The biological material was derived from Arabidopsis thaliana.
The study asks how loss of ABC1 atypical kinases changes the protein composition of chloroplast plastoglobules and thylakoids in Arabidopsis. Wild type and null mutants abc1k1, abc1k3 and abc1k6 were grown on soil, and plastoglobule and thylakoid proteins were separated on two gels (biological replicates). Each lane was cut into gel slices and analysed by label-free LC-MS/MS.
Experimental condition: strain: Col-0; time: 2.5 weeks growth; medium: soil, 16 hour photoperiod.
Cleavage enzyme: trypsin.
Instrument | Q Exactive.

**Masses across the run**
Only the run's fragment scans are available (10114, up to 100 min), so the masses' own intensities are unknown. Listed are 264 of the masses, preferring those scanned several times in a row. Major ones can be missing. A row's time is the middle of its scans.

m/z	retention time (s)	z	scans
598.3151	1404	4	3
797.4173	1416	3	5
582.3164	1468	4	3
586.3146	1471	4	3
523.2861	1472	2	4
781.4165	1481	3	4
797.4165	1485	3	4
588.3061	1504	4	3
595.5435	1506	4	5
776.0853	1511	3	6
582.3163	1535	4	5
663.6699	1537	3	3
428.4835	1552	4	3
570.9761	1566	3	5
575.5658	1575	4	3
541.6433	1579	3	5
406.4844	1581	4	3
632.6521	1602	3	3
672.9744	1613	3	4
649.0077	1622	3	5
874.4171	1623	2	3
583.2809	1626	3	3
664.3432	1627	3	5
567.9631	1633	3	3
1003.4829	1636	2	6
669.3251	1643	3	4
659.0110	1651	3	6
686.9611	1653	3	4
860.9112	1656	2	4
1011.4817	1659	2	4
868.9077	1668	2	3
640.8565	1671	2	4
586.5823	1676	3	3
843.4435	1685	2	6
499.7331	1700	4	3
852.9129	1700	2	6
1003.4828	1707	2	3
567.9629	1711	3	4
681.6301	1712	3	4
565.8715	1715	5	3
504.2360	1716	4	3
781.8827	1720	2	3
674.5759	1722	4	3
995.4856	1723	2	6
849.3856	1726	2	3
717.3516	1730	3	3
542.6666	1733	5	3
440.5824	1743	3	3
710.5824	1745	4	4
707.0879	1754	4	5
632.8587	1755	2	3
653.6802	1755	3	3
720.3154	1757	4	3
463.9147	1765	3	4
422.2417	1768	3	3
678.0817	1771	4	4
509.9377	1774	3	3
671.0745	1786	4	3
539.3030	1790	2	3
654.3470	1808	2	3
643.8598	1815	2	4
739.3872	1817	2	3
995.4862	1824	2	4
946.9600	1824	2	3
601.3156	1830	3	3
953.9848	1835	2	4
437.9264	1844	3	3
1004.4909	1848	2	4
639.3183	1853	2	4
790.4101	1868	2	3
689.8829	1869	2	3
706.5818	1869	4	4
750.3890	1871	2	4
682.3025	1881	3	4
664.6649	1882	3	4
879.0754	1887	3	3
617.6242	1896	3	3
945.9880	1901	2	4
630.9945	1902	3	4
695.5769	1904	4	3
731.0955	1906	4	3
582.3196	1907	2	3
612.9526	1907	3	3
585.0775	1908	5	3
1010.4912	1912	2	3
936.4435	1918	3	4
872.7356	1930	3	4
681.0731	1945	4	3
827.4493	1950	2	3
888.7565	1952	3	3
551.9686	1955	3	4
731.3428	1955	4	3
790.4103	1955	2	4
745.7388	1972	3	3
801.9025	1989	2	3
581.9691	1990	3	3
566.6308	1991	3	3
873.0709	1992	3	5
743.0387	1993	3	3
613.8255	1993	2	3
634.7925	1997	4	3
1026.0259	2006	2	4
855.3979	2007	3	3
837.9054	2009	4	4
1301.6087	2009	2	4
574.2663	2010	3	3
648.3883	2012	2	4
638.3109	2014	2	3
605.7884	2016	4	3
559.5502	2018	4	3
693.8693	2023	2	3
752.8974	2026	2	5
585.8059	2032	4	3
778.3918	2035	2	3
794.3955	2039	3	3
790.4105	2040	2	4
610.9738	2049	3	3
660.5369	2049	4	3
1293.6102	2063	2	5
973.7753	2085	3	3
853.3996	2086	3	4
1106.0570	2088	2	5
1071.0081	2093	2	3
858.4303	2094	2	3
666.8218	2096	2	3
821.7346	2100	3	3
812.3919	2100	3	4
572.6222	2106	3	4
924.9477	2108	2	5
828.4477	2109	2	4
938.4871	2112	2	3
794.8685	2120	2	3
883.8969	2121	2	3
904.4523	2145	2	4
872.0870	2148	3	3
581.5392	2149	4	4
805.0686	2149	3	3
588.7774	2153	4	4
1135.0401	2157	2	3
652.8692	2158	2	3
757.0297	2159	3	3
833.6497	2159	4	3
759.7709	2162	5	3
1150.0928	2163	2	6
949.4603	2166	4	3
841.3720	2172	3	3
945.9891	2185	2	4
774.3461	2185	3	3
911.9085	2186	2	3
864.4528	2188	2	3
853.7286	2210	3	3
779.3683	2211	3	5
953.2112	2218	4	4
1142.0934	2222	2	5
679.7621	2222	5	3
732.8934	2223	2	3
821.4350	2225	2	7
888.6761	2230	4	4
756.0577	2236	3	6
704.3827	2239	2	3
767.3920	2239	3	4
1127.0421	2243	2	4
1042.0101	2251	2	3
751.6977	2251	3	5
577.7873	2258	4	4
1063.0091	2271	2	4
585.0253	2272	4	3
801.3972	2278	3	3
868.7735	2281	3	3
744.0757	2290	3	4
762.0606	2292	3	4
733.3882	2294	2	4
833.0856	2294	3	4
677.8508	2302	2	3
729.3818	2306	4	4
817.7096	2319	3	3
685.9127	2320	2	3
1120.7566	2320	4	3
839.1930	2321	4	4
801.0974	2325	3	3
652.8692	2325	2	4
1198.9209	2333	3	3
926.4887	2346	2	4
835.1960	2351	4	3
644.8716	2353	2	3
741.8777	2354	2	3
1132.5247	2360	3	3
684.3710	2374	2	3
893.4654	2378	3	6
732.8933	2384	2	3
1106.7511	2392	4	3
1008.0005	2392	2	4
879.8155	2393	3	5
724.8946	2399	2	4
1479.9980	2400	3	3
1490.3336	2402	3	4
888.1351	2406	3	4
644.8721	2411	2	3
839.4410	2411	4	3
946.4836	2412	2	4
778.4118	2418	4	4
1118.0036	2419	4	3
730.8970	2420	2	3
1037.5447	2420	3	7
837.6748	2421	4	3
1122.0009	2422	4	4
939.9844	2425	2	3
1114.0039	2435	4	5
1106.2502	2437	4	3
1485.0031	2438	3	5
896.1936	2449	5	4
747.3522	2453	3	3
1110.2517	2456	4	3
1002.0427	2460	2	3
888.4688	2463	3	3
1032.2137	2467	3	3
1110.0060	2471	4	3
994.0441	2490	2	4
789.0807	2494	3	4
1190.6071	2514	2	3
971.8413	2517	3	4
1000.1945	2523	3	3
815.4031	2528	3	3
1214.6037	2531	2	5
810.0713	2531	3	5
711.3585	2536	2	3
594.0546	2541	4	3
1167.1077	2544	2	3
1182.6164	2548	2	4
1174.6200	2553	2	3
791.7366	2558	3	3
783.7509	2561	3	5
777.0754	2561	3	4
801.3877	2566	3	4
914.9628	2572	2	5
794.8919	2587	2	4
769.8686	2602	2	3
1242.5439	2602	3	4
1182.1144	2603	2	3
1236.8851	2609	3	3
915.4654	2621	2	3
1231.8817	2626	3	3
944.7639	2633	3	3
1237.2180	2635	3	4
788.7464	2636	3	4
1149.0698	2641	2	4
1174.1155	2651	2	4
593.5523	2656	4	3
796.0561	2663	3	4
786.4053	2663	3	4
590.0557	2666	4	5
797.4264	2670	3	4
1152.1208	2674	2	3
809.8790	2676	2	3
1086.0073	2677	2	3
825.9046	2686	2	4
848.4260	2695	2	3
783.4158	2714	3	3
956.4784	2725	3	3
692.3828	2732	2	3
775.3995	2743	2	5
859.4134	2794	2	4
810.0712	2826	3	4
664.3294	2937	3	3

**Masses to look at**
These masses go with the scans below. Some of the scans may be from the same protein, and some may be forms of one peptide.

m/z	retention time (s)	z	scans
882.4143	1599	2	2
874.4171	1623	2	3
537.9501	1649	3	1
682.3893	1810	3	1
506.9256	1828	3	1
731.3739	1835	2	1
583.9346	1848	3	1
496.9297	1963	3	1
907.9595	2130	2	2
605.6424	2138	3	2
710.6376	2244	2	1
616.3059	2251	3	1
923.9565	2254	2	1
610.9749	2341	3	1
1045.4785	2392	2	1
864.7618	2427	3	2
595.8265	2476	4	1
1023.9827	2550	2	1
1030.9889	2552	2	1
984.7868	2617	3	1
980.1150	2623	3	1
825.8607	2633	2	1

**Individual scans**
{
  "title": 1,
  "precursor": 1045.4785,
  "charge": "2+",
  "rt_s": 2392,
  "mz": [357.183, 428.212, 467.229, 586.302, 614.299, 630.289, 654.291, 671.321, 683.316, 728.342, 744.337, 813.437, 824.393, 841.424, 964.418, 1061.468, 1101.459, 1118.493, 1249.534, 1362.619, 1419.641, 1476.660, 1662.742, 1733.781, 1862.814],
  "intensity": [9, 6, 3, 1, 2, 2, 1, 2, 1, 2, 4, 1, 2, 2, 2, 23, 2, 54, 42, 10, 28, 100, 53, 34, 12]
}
Suggested sequence: NLEAWGGLMGPGYNYYER
Probability: 99%
Protein: PLAT domain-containing protein 2 (PLAT2, Q9SIE7)
Assigned peaks: 357.18 = b3, 428.21 = b4, 467.23 = y3, 586.30 = a5, 614.30 = b5, 630.29 = y4, 654.29 = b6-NH3, 671.32 = b6, 728.34 = b7, 744.34 = y5, 824.39 = b8-NH3, 841.42 = b8, 964.42 = y7, 1061.47 = y8, 1101.46 = y9-NH3, 1118.49 = y9, 1249.53 = y10, 1362.62 = y11, 1419.64 = y12, 1476.66 = y13, 1662.74 = y14, 1733.78 = y15, 1862.81 = y16

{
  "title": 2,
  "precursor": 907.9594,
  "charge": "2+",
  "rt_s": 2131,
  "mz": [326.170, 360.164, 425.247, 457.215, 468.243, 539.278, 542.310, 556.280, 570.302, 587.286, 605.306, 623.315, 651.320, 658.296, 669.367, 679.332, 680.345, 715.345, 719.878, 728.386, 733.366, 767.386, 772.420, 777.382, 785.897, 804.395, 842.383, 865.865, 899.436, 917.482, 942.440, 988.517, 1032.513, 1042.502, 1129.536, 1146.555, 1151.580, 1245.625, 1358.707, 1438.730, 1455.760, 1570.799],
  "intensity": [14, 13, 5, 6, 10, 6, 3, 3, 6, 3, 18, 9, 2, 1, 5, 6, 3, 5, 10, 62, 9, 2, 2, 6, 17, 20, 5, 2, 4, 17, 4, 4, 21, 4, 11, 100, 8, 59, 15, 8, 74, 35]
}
Suggested sequence: MIDPLVNDLAQHYTGK
Probability: 99%
Protein: Thioredoxin M2, chloroplastic (TRXM2, Q9SEU8)
Assigned peaks: 326.17 = int(IDP), 360.16 = b3, 457.22 = b4, 468.24 = y4, 570.30 = b5, 587.29 = y5-H2O, 605.31 = y5, 623.32 = y11++, 669.37 = b6, 715.35 = y6-H2O, 719.88 = y13-NH3++, 728.39 = y13++, 733.37 = y6, 777.38 = y14-NH3++, 785.90 = y14++, 804.40 = y7, 899.44 = prec-NH3++, 917.48 = y8, 1032.51 = y9, 1129.54 = y10-NH3, 1146.56 = y10, 1245.63 = y11, 1358.71 = y12, 1438.73 = y13-NH3, 1455.76 = y13, 1570.80 = y14

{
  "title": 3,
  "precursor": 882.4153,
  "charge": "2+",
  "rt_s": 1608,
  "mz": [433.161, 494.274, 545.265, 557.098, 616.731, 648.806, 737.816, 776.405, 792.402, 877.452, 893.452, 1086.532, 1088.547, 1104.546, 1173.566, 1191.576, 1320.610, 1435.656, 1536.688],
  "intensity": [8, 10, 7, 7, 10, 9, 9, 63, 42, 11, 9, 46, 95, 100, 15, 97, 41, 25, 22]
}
Suggested sequence: LNTDESPNTP[+15.9949]GQYGVR
Probability: 65%
Other candidates: LNTDESP[+15.9949]NTPGQYGVR - 10%; other - 25%
The site of the modification is ambiguous.
Protein: Thioredoxin M2, chloroplastic (TRXM2, Q9SEU8), if the peptide is right
Assigned peaks, assuming the first: 433.16 = int(TDES), 494.27 = y4, 792.40 = y7, 893.45 = y8, 1086.53 = y10-H2O, 1104.55 = y10, 1173.57 = y11-H2O, 1191.58 = y11, 1320.61 = y12, 1435.66 = y13, 1536.69 = y14

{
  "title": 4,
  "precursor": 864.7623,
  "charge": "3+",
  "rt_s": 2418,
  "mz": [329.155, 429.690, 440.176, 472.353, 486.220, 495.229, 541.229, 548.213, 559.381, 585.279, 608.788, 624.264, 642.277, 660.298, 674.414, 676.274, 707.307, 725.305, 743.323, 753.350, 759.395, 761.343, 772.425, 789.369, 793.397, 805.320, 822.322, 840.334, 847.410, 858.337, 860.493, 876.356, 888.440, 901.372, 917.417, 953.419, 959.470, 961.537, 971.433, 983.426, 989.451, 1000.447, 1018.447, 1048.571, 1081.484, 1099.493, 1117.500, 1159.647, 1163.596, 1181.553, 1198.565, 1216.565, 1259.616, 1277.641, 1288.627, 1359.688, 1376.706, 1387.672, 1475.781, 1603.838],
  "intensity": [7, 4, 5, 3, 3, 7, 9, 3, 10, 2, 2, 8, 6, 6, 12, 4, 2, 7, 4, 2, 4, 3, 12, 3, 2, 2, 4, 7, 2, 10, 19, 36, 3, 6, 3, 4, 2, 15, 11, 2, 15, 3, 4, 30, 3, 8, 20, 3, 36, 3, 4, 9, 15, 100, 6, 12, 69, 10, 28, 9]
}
Suggested sequence: EAQETTTDIQVVNDSTWDSLVLK
Probability: 99%
Protein: Thioredoxin M2, chloroplastic (TRXM2, Q9SEU8)
Assigned peaks: 440.18 = b4-H2O, 472.35 = y4, 541.23 = b5-H2O, 559.38 = y5, 642.28 = b6-H2O, 674.41 = y6, 743.32 = b7-H2O, 761.34 = b7, 858.34 = b8-H2O, 860.49 = y7, 876.36 = b8, 961.54 = y8, 971.43 = b9-H2O, 989.45 = b9, 1048.57 = y9, 1099.49 = b10-H2O, 1117.50 = b10, 1163.60 = y10, 1198.57 = b11-H2O, 1216.57 = b11, 1259.62 = y11-H2O, 1277.64 = y11, 1359.69 = y12-NH3, 1376.71 = y12, 1475.78 = y13, 1603.84 = y14

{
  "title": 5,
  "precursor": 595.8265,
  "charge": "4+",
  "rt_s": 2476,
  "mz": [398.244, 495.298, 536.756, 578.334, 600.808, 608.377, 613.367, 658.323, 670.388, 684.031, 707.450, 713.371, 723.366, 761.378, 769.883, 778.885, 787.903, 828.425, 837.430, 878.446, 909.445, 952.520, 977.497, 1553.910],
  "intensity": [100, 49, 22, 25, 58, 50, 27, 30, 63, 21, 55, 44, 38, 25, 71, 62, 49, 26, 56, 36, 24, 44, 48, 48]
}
Suggested sequence: LGVQPLVVELDQLGPQGPQLQK with an aluminium ion in place of three protons (+23.958 Da) (unlocalised)
Probability: 40%
Other candidates: other - 60%
Protein: Glutaredoxin-C5, chloroplastic (GRXC5, Q8GWS0), if the peptide is right
Assigned peaks: 398.24 = b4, 495.30 = b5, 608.38 = b6, 613.37 = y5, 658.32 = y12-NH3++, 670.39 = y6, 707.45 = b7, 723.37 = y13++, 778.89 = y14-H2O++, 787.90 = y14++, 828.43 = y15-H2O++, 837.43 = y15++, 878.45 = y16-NH3++, 952.52 = y9

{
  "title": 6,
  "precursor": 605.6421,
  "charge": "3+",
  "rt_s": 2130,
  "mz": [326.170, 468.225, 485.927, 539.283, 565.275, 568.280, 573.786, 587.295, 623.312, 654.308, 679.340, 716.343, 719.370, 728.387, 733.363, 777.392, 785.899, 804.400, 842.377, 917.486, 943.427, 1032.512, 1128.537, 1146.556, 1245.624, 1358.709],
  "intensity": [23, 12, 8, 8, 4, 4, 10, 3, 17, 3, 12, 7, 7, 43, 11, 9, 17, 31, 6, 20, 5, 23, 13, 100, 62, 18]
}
Same neutral mass as scan 2, at another charge and at about the same time. The peaks in common include that scan's y8, y9, y10, y11, y11++, y12, y13++ and y14++.
Suggested sequence: MIDPLVNDLAQHYTGK
Probability: 99%
Protein: Thioredoxin M2, chloroplastic (TRXM2, Q9SEU8)
Assigned peaks: 326.17 = int(IDP), 485.93 = y13+++, 539.28 = int(PLVND), 573.79 = y10++, 587.30 = y5-H2O, 623.31 = y11++, 716.34 = y6-NH3, 728.39 = y13++, 733.36 = y6, 777.39 = y14-NH3++, 785.90 = y14++, 804.40 = y7, 917.49 = y8, 1032.51 = y9, 1128.54 = y10-H2O, 1146.56 = y10, 1245.62 = y11, 1358.71 = y12

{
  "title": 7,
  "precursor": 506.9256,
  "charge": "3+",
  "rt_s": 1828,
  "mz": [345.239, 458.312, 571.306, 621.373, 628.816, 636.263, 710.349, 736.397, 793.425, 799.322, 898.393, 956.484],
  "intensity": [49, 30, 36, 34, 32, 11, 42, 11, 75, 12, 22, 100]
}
Suggested sequence: VYDK[+57.0215]YGDYIGIR
Probability: 75%
Other candidates: other - 25%
Protein: PLAT domain-containing protein 2 (PLAT2, Q9SIE7), if the peptide is right
Assigned peaks: 458.31 = y4, 571.31 = y9++, 621.37 = y5, 628.82 = y10++, 710.35 = y11++, 736.40 = y6, 793.43 = y7, 898.39 = b7, 956.48 = y8

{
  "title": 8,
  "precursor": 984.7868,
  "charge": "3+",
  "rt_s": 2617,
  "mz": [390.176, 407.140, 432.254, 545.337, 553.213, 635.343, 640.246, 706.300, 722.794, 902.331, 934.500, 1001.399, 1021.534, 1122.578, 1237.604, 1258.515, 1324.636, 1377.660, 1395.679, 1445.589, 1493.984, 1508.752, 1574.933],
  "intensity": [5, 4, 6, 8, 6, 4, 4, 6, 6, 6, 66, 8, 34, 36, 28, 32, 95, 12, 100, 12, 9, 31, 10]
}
Suggested sequence: C[+71.0371]SYQSFDVEQWLASDTSPYELSAVR
Probability: 70%
Other candidates: other - 30%
Protein: PLAT domain-containing protein 2 (PLAT2, Q9SIE7), if the peptide is right
Assigned peaks: 407.14 = b3-H2O, 432.25 = y4, 545.34 = y5, 553.21 = b4, 640.25 = b5, 902.33 = b7, 934.50 = y8, 1001.40 = b8, 1021.53 = y9, 1122.58 = y10, 1237.60 = y11, 1258.52 = b10, 1324.64 = y12, 1377.66 = y13-H2O, 1395.68 = y13, 1508.75 = y14

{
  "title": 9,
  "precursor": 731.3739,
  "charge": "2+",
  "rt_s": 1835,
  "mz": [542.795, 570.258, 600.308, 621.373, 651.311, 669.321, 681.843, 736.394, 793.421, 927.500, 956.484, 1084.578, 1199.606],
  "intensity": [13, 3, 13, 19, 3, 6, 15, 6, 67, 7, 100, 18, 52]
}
Suggested sequence: VYDKYGDYIGIR
Probability: 99%
Protein: PLAT domain-containing protein 2 (PLAT2, Q9SIE7)
Assigned peaks: 542.80 = y9++, 570.26 = int(YDKY), 600.31 = y10++, 621.37 = y5, 651.31 = b5-H2O, 669.32 = b5, 681.84 = y11++, 736.39 = y6, 793.42 = y7, 956.48 = y8, 1084.58 = y9, 1199.61 = y10

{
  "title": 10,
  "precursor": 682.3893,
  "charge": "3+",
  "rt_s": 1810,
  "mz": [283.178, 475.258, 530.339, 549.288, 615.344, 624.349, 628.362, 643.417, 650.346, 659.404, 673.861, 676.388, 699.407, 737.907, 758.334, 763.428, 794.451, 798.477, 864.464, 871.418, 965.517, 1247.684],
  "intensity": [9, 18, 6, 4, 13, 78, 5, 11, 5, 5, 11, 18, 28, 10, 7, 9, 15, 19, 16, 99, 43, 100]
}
Suggested sequence: KDTIIGAVPK[+57.0215]TTLTSSLDK
Probability: 75%
Other candidates: other - 25%
Protein: Thioredoxin M2, chloroplastic (TRXM2, Q9SEU8), if the peptide is right
Assigned peaks: 283.18 = int(PK[+57.0215]), 549.29 = y5, 615.34 = y11-H2O++, 624.35 = y11++, 628.36 = b6, 650.35 = y6, 676.39 = prec-H2O+++, 699.41 = b7, 737.91 = y14++, 763.43 = y7, 794.45 = y15++, 798.48 = b8, 864.46 = y8, 965.52 = y9, 1247.68 = y11

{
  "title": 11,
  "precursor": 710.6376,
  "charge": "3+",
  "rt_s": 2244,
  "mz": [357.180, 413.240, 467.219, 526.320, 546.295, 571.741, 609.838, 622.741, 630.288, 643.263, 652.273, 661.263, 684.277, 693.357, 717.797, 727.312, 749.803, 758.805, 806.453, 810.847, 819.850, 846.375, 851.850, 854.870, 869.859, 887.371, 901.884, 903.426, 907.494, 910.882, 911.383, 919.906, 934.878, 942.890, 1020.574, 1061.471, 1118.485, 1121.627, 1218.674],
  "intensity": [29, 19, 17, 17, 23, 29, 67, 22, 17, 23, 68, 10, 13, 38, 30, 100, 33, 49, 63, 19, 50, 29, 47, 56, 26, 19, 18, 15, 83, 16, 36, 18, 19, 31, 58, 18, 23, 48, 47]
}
Suggested sequence: unassigned

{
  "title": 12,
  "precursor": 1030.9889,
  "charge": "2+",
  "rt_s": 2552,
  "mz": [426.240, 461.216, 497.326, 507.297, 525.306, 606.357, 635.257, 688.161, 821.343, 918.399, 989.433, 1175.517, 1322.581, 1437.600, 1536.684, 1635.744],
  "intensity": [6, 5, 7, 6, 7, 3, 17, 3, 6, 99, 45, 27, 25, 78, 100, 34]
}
Suggested sequence: ATGPVVVDFWAPWC[+71.0371]GPC[+57.0215]K
Probability: 90%
Protein: Thioredoxin M2, chloroplastic (TRXM2, Q9SEU8)
Assigned peaks: 426.24 = b5, 461.22 = y4, 507.30 = b6-H2O, 525.31 = b6, 606.36 = b7-H2O, 635.26 = y5, 821.34 = y6, 918.40 = y7, 989.43 = y8, 1175.52 = y9, 1322.58 = y10, 1437.60 = y11, 1536.68 = y12, 1635.74 = y13

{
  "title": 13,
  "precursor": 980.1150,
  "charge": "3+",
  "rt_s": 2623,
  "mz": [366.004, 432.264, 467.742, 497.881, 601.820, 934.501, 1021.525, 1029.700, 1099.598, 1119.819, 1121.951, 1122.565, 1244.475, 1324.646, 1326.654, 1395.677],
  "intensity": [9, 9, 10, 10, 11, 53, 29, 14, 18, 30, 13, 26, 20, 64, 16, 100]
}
Suggested sequence: C[+57.0215]SYQSFDVEQWLASDTSPYELSAVR
Probability: 90%
Protein: PLAT domain-containing protein 2 (PLAT2, Q9SIE7)
Assigned peaks: 432.26 = y4, 934.50 = y8, 1021.53 = y9, 1122.57 = y10, 1244.48 = b10, 1324.65 = y12, 1395.68 = y13

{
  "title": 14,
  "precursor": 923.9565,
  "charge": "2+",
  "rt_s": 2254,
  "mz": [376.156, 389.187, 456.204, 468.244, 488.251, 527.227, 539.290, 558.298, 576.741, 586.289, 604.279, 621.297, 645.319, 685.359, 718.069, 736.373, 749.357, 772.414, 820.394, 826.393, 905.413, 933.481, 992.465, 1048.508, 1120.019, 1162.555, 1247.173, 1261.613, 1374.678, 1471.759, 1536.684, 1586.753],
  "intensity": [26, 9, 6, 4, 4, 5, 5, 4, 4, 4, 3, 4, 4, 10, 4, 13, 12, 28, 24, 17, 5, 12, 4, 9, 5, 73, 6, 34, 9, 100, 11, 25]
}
Suggested sequence: M[+15.9949]IDPLVNDLAQH[+15.9949]YTGK
Probability: 90%
Protein: Thioredoxin M2, chloroplastic (TRXM2, Q9SEU8)
Assigned peaks: 376.16 = b3, 468.24 = y4, 558.30 = a5, 586.29 = b5, 604.28 = y5-NH3, 621.30 = y5, 685.36 = b6, 736.37 = y13++, 749.36 = y6, 820.39 = y7, 933.48 = y8, 1048.51 = y9, 1162.56 = y10, 1261.61 = y11, 1374.68 = y12, 1471.76 = y13, 1586.75 = y14

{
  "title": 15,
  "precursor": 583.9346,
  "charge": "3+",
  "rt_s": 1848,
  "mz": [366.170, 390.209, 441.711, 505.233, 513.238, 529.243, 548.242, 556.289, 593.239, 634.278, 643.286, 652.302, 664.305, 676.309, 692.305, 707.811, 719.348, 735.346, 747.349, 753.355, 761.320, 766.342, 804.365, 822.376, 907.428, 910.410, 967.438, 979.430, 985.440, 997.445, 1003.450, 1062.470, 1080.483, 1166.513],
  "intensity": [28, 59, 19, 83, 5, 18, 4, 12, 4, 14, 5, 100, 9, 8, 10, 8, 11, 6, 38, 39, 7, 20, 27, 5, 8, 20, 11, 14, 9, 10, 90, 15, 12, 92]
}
Suggested sequence: AFVEHYYSTFDTNR
Probability: 99%
Protein: Nuclear transport factor 2B (NTF2B, Q9C7F5)
Assigned peaks: 390.21 = y3, 505.23 = y4, 529.24 = int(VEHY), 593.24 = int(EHYY), 643.29 = y10-H2O++, 652.30 = y5, 707.81 = y11-H2O++, 719.35 = a6, 735.35 = y6-H2O, 747.35 = b6, 753.36 = y6, 766.34 = y12++, 822.38 = y7-H2O, 910.41 = b7, 979.43 = b8-H2O, 985.44 = y8-H2O, 997.45 = b8, 1003.45 = y8, 1080.48 = b9-H2O, 1166.51 = y9

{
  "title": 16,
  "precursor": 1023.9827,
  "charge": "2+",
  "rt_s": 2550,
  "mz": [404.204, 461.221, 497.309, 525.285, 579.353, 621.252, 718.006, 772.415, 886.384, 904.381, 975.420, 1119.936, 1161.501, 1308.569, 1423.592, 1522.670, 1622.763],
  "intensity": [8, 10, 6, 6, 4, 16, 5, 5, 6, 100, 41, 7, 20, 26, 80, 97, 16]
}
Compared with scan 12, this peptide measures about 14.01 Da lighter. Shared peaks include scan 12's y4. Shifted by that mass: scan 12's y5 to 621.25, y7 to 904.38, y8 to 975.42, y9 to 1161.50, y10 to 1308.57.
Suggested sequence: ATGPVVVDFWAPWC[+57.0215]GPC[+57.0215]K
Probability: 99%
Protein: Thioredoxin M2, chloroplastic (TRXM2, Q9SEU8)
Assigned peaks: 404.20 = y3, 461.22 = y4, 621.25 = y5, 904.38 = y7, 975.42 = y8, 1161.50 = y9, 1308.57 = y10, 1423.59 = y11, 1522.67 = y12

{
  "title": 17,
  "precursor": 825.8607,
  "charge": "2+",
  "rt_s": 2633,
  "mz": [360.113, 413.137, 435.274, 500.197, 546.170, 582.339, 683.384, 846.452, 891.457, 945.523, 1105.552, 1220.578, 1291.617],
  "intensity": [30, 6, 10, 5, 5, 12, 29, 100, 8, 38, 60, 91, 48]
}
Suggested sequence: DDEADC[+57.0215]VYTFFLR
Probability: 99%
Protein: PLAT domain-containing protein 2 (PLAT2, Q9SIE7)
Assigned peaks: 413.14 = b4-H2O, 435.27 = y3, 546.17 = b5, 582.34 = y4, 683.38 = y5, 846.45 = y6, 945.52 = y7, 1105.55 = y8, 1220.58 = y9, 1291.62 = y10

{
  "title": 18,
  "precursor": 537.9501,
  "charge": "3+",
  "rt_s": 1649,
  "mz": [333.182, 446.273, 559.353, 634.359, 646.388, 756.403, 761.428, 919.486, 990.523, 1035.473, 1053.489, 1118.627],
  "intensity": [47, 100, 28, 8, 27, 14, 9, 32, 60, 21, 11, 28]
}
Suggested sequence: TGSTFKAGTDSIISAR
Probability: 99%
Protein: PLAT domain-containing protein 2 (PLAT2, Q9SIE7)
Assigned peaks: 446.27 = y4, 559.35 = y5, 646.39 = y6, 761.43 = y7, 919.49 = y9, 990.52 = y10, 1035.47 = b11-H2O, 1053.49 = b11, 1118.63 = y11

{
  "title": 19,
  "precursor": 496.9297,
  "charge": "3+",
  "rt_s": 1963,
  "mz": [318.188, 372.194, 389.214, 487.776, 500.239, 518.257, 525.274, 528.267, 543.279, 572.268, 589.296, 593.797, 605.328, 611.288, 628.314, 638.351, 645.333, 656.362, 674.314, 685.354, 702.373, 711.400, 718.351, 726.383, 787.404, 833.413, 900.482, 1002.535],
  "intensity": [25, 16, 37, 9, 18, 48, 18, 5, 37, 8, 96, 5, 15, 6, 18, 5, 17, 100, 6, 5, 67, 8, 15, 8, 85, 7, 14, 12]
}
Suggested sequence: KGDLELMLAEANGK
Probability: 90%
Protein: Glutaredoxin-C5, chloroplastic (GRXC5, Q8GWS0)
Assigned peaks: 372.19 = y4-NH3, 389.21 = y4, 500.24 = y5-H2O, 518.26 = y5, 525.27 = b5-H2O, 543.28 = b5, 572.27 = y6-NH3, 589.30 = y6, 638.35 = b6-H2O, 656.36 = b6, 685.35 = y7-NH3, 702.37 = y7, 787.40 = b7, 833.41 = y8, 900.48 = b8

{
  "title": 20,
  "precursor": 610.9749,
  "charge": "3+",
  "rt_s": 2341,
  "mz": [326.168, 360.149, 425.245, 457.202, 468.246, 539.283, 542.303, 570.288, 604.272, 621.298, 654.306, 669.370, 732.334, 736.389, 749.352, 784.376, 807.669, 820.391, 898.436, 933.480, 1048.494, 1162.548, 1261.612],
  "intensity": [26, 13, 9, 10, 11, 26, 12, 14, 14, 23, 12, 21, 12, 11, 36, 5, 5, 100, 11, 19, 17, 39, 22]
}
Compared with scan 14, the neutral mass is about 16.00 Da lighter. Recurring here: that scan's y5, y6, y7, y8, y9, y10, y11 and y13++. Moved by the same mass: that scan's b5 to 570.29, b6 to 669.37.
Suggested sequence: MIDPLVNDLAQH[+15.9949]YTGK
Probability: 90%
Protein: Thioredoxin M2, chloroplastic (TRXM2, Q9SEU8)
Assigned peaks: 326.17 = int(IDP), 468.25 = y4, 539.28 = int(PLVND), 542.30 = a5, 570.29 = b5, 604.27 = y5-NH3, 621.30 = y5, 669.37 = b6, 732.33 = y6-NH3, 736.39 = y13++, 749.35 = y6, 820.39 = y7, 898.44 = b8, 933.48 = y8, 1048.49 = y9, 1162.55 = y10, 1261.61 = y11

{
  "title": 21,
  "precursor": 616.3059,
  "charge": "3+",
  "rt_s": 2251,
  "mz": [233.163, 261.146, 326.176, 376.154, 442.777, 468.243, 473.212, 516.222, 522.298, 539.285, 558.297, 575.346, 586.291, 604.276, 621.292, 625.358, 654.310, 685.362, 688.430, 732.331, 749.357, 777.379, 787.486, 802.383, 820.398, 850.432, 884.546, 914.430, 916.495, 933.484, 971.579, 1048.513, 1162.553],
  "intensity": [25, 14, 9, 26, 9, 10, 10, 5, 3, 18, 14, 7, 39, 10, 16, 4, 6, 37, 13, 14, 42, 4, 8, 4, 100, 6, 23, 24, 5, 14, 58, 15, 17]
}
Same neutral mass as scan 14, at another charge and at about the same time. Recurring here: that scan's b6, y4, y5, y6, y7, y8, y9 and y10.
Suggested sequence: M[+15.9949]IDPLVNDLAQH[+15.9949]YTGK
Probability: 90%
Protein: Thioredoxin M2, chloroplastic (TRXM2, Q9SEU8)
Assigned peaks: 376.15 = b3, 468.24 = y4, 473.21 = b4, 516.22 = int(AQH[+15.9949]Y), 539.29 = int(PLVND), 558.30 = a5, 586.29 = b5, 604.28 = y5-NH3, 621.29 = y5, 685.36 = b6, 732.33 = y6-NH3, 749.36 = y6, 802.38 = y7-H2O, 820.40 = y7, 850.43 = y15++, 914.43 = b8, 933.48 = y8, 1048.51 = y9, 1162.55 = y10

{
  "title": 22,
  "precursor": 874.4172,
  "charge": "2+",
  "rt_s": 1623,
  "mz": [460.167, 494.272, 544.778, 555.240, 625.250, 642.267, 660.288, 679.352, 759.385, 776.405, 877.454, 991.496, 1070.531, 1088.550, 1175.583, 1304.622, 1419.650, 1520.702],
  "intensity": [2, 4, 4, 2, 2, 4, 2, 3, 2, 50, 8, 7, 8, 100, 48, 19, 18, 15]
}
Suggested sequence: LNTDESPNTPGQYGVR
Probability: 99%
Protein: Thioredoxin M2, chloroplastic (TRXM2, Q9SEU8)
Assigned peaks: 460.17 = int(NTDE), 494.27 = y4, 544.78 = y10++, 555.24 = b5-H2O, 642.27 = b6-H2O, 660.29 = b6, 679.35 = y6, 759.39 = y7-NH3, 776.41 = y7, 877.45 = y8, 991.50 = y9, 1070.53 = y10-H2O, 1088.55 = y10, 1175.58 = y11, 1304.62 = y12, 1419.65 = y13, 1520.70 = y14

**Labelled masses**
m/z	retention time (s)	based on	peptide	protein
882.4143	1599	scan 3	LNTDESPNTP[+15.9949]GQYGVR (uncertain)	TRXM2, if the peptide is right
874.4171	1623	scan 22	LNTDESPNTPGQYGVR	TRXM2
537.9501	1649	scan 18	TGSTFKAGTDSIISAR	PLAT2
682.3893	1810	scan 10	KDTIIGAVPK[+57.0215]TTLTSSLDK (uncertain)	TRXM2, if the peptide is right
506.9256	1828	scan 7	VYDK[+57.0215]YGDYIGIR (uncertain)	PLAT2, if the peptide is right
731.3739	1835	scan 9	VYDKYGDYIGIR	PLAT2
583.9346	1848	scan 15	AFVEHYYSTFDTNR	NTF2B
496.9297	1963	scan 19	KGDLELMLAEANGK	GRXC5
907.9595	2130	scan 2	MIDPLVNDLAQHYTGK	TRXM2
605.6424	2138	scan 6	MIDPLVNDLAQHYTGK	TRXM2
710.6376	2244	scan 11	no label	-
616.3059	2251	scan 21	M[+15.9949]IDPLVNDLAQH[+15.9949]YTGK	TRXM2
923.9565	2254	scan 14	M[+15.9949]IDPLVNDLAQH[+15.9949]YTGK	TRXM2
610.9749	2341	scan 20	MIDPLVNDLAQH[+15.9949]YTGK	TRXM2
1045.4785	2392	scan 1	NLEAWGGLMGPGYNYYER	PLAT2
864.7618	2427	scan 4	EAQETTTDIQVVNDSTWDSLVLK	TRXM2
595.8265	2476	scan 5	LGVQPLVVELDQLGPQGPQLQK plus an aluminium ion in place of three protons (+23.958 Da), site not determined (only a guess)	GRXC5, if the peptide is right
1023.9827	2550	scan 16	ATGPVVVDFWAPWC[+57.0215]GPC[+57.0215]K	TRXM2
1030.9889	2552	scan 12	ATGPVVVDFWAPWC[+71.0371]GPC[+57.0215]K	TRXM2
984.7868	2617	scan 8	C[+71.0371]SYQSFDVEQWLASDTSPYELSAVR (uncertain)	PLAT2, if the peptide is right
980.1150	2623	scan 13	C[+57.0215]SYQSFDVEQWLASDTSPYELSAVR	PLAT2
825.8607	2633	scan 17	DDEADC[+57.0215]VYTFFLR	PLAT2

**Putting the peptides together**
- Scans 1, 9, 13, 17 and 18: 5 peptides of PLAT domain-containing protein 2 (PLAT2, Q9SIE7). These scans cover residues 26-84 and 133-157 of its 183 residues. Scans 7 and 8 may belong here too.
- Scans 2, 4, 6, 12, 14, 16, 20, 21 and 22: 4 peptides of Thioredoxin M2, chloroplastic (TRXM2, Q9SEU8). These scans cover residues 74-130 and 136-151 of its 186 residues. Scans 3 and 10 may belong here too.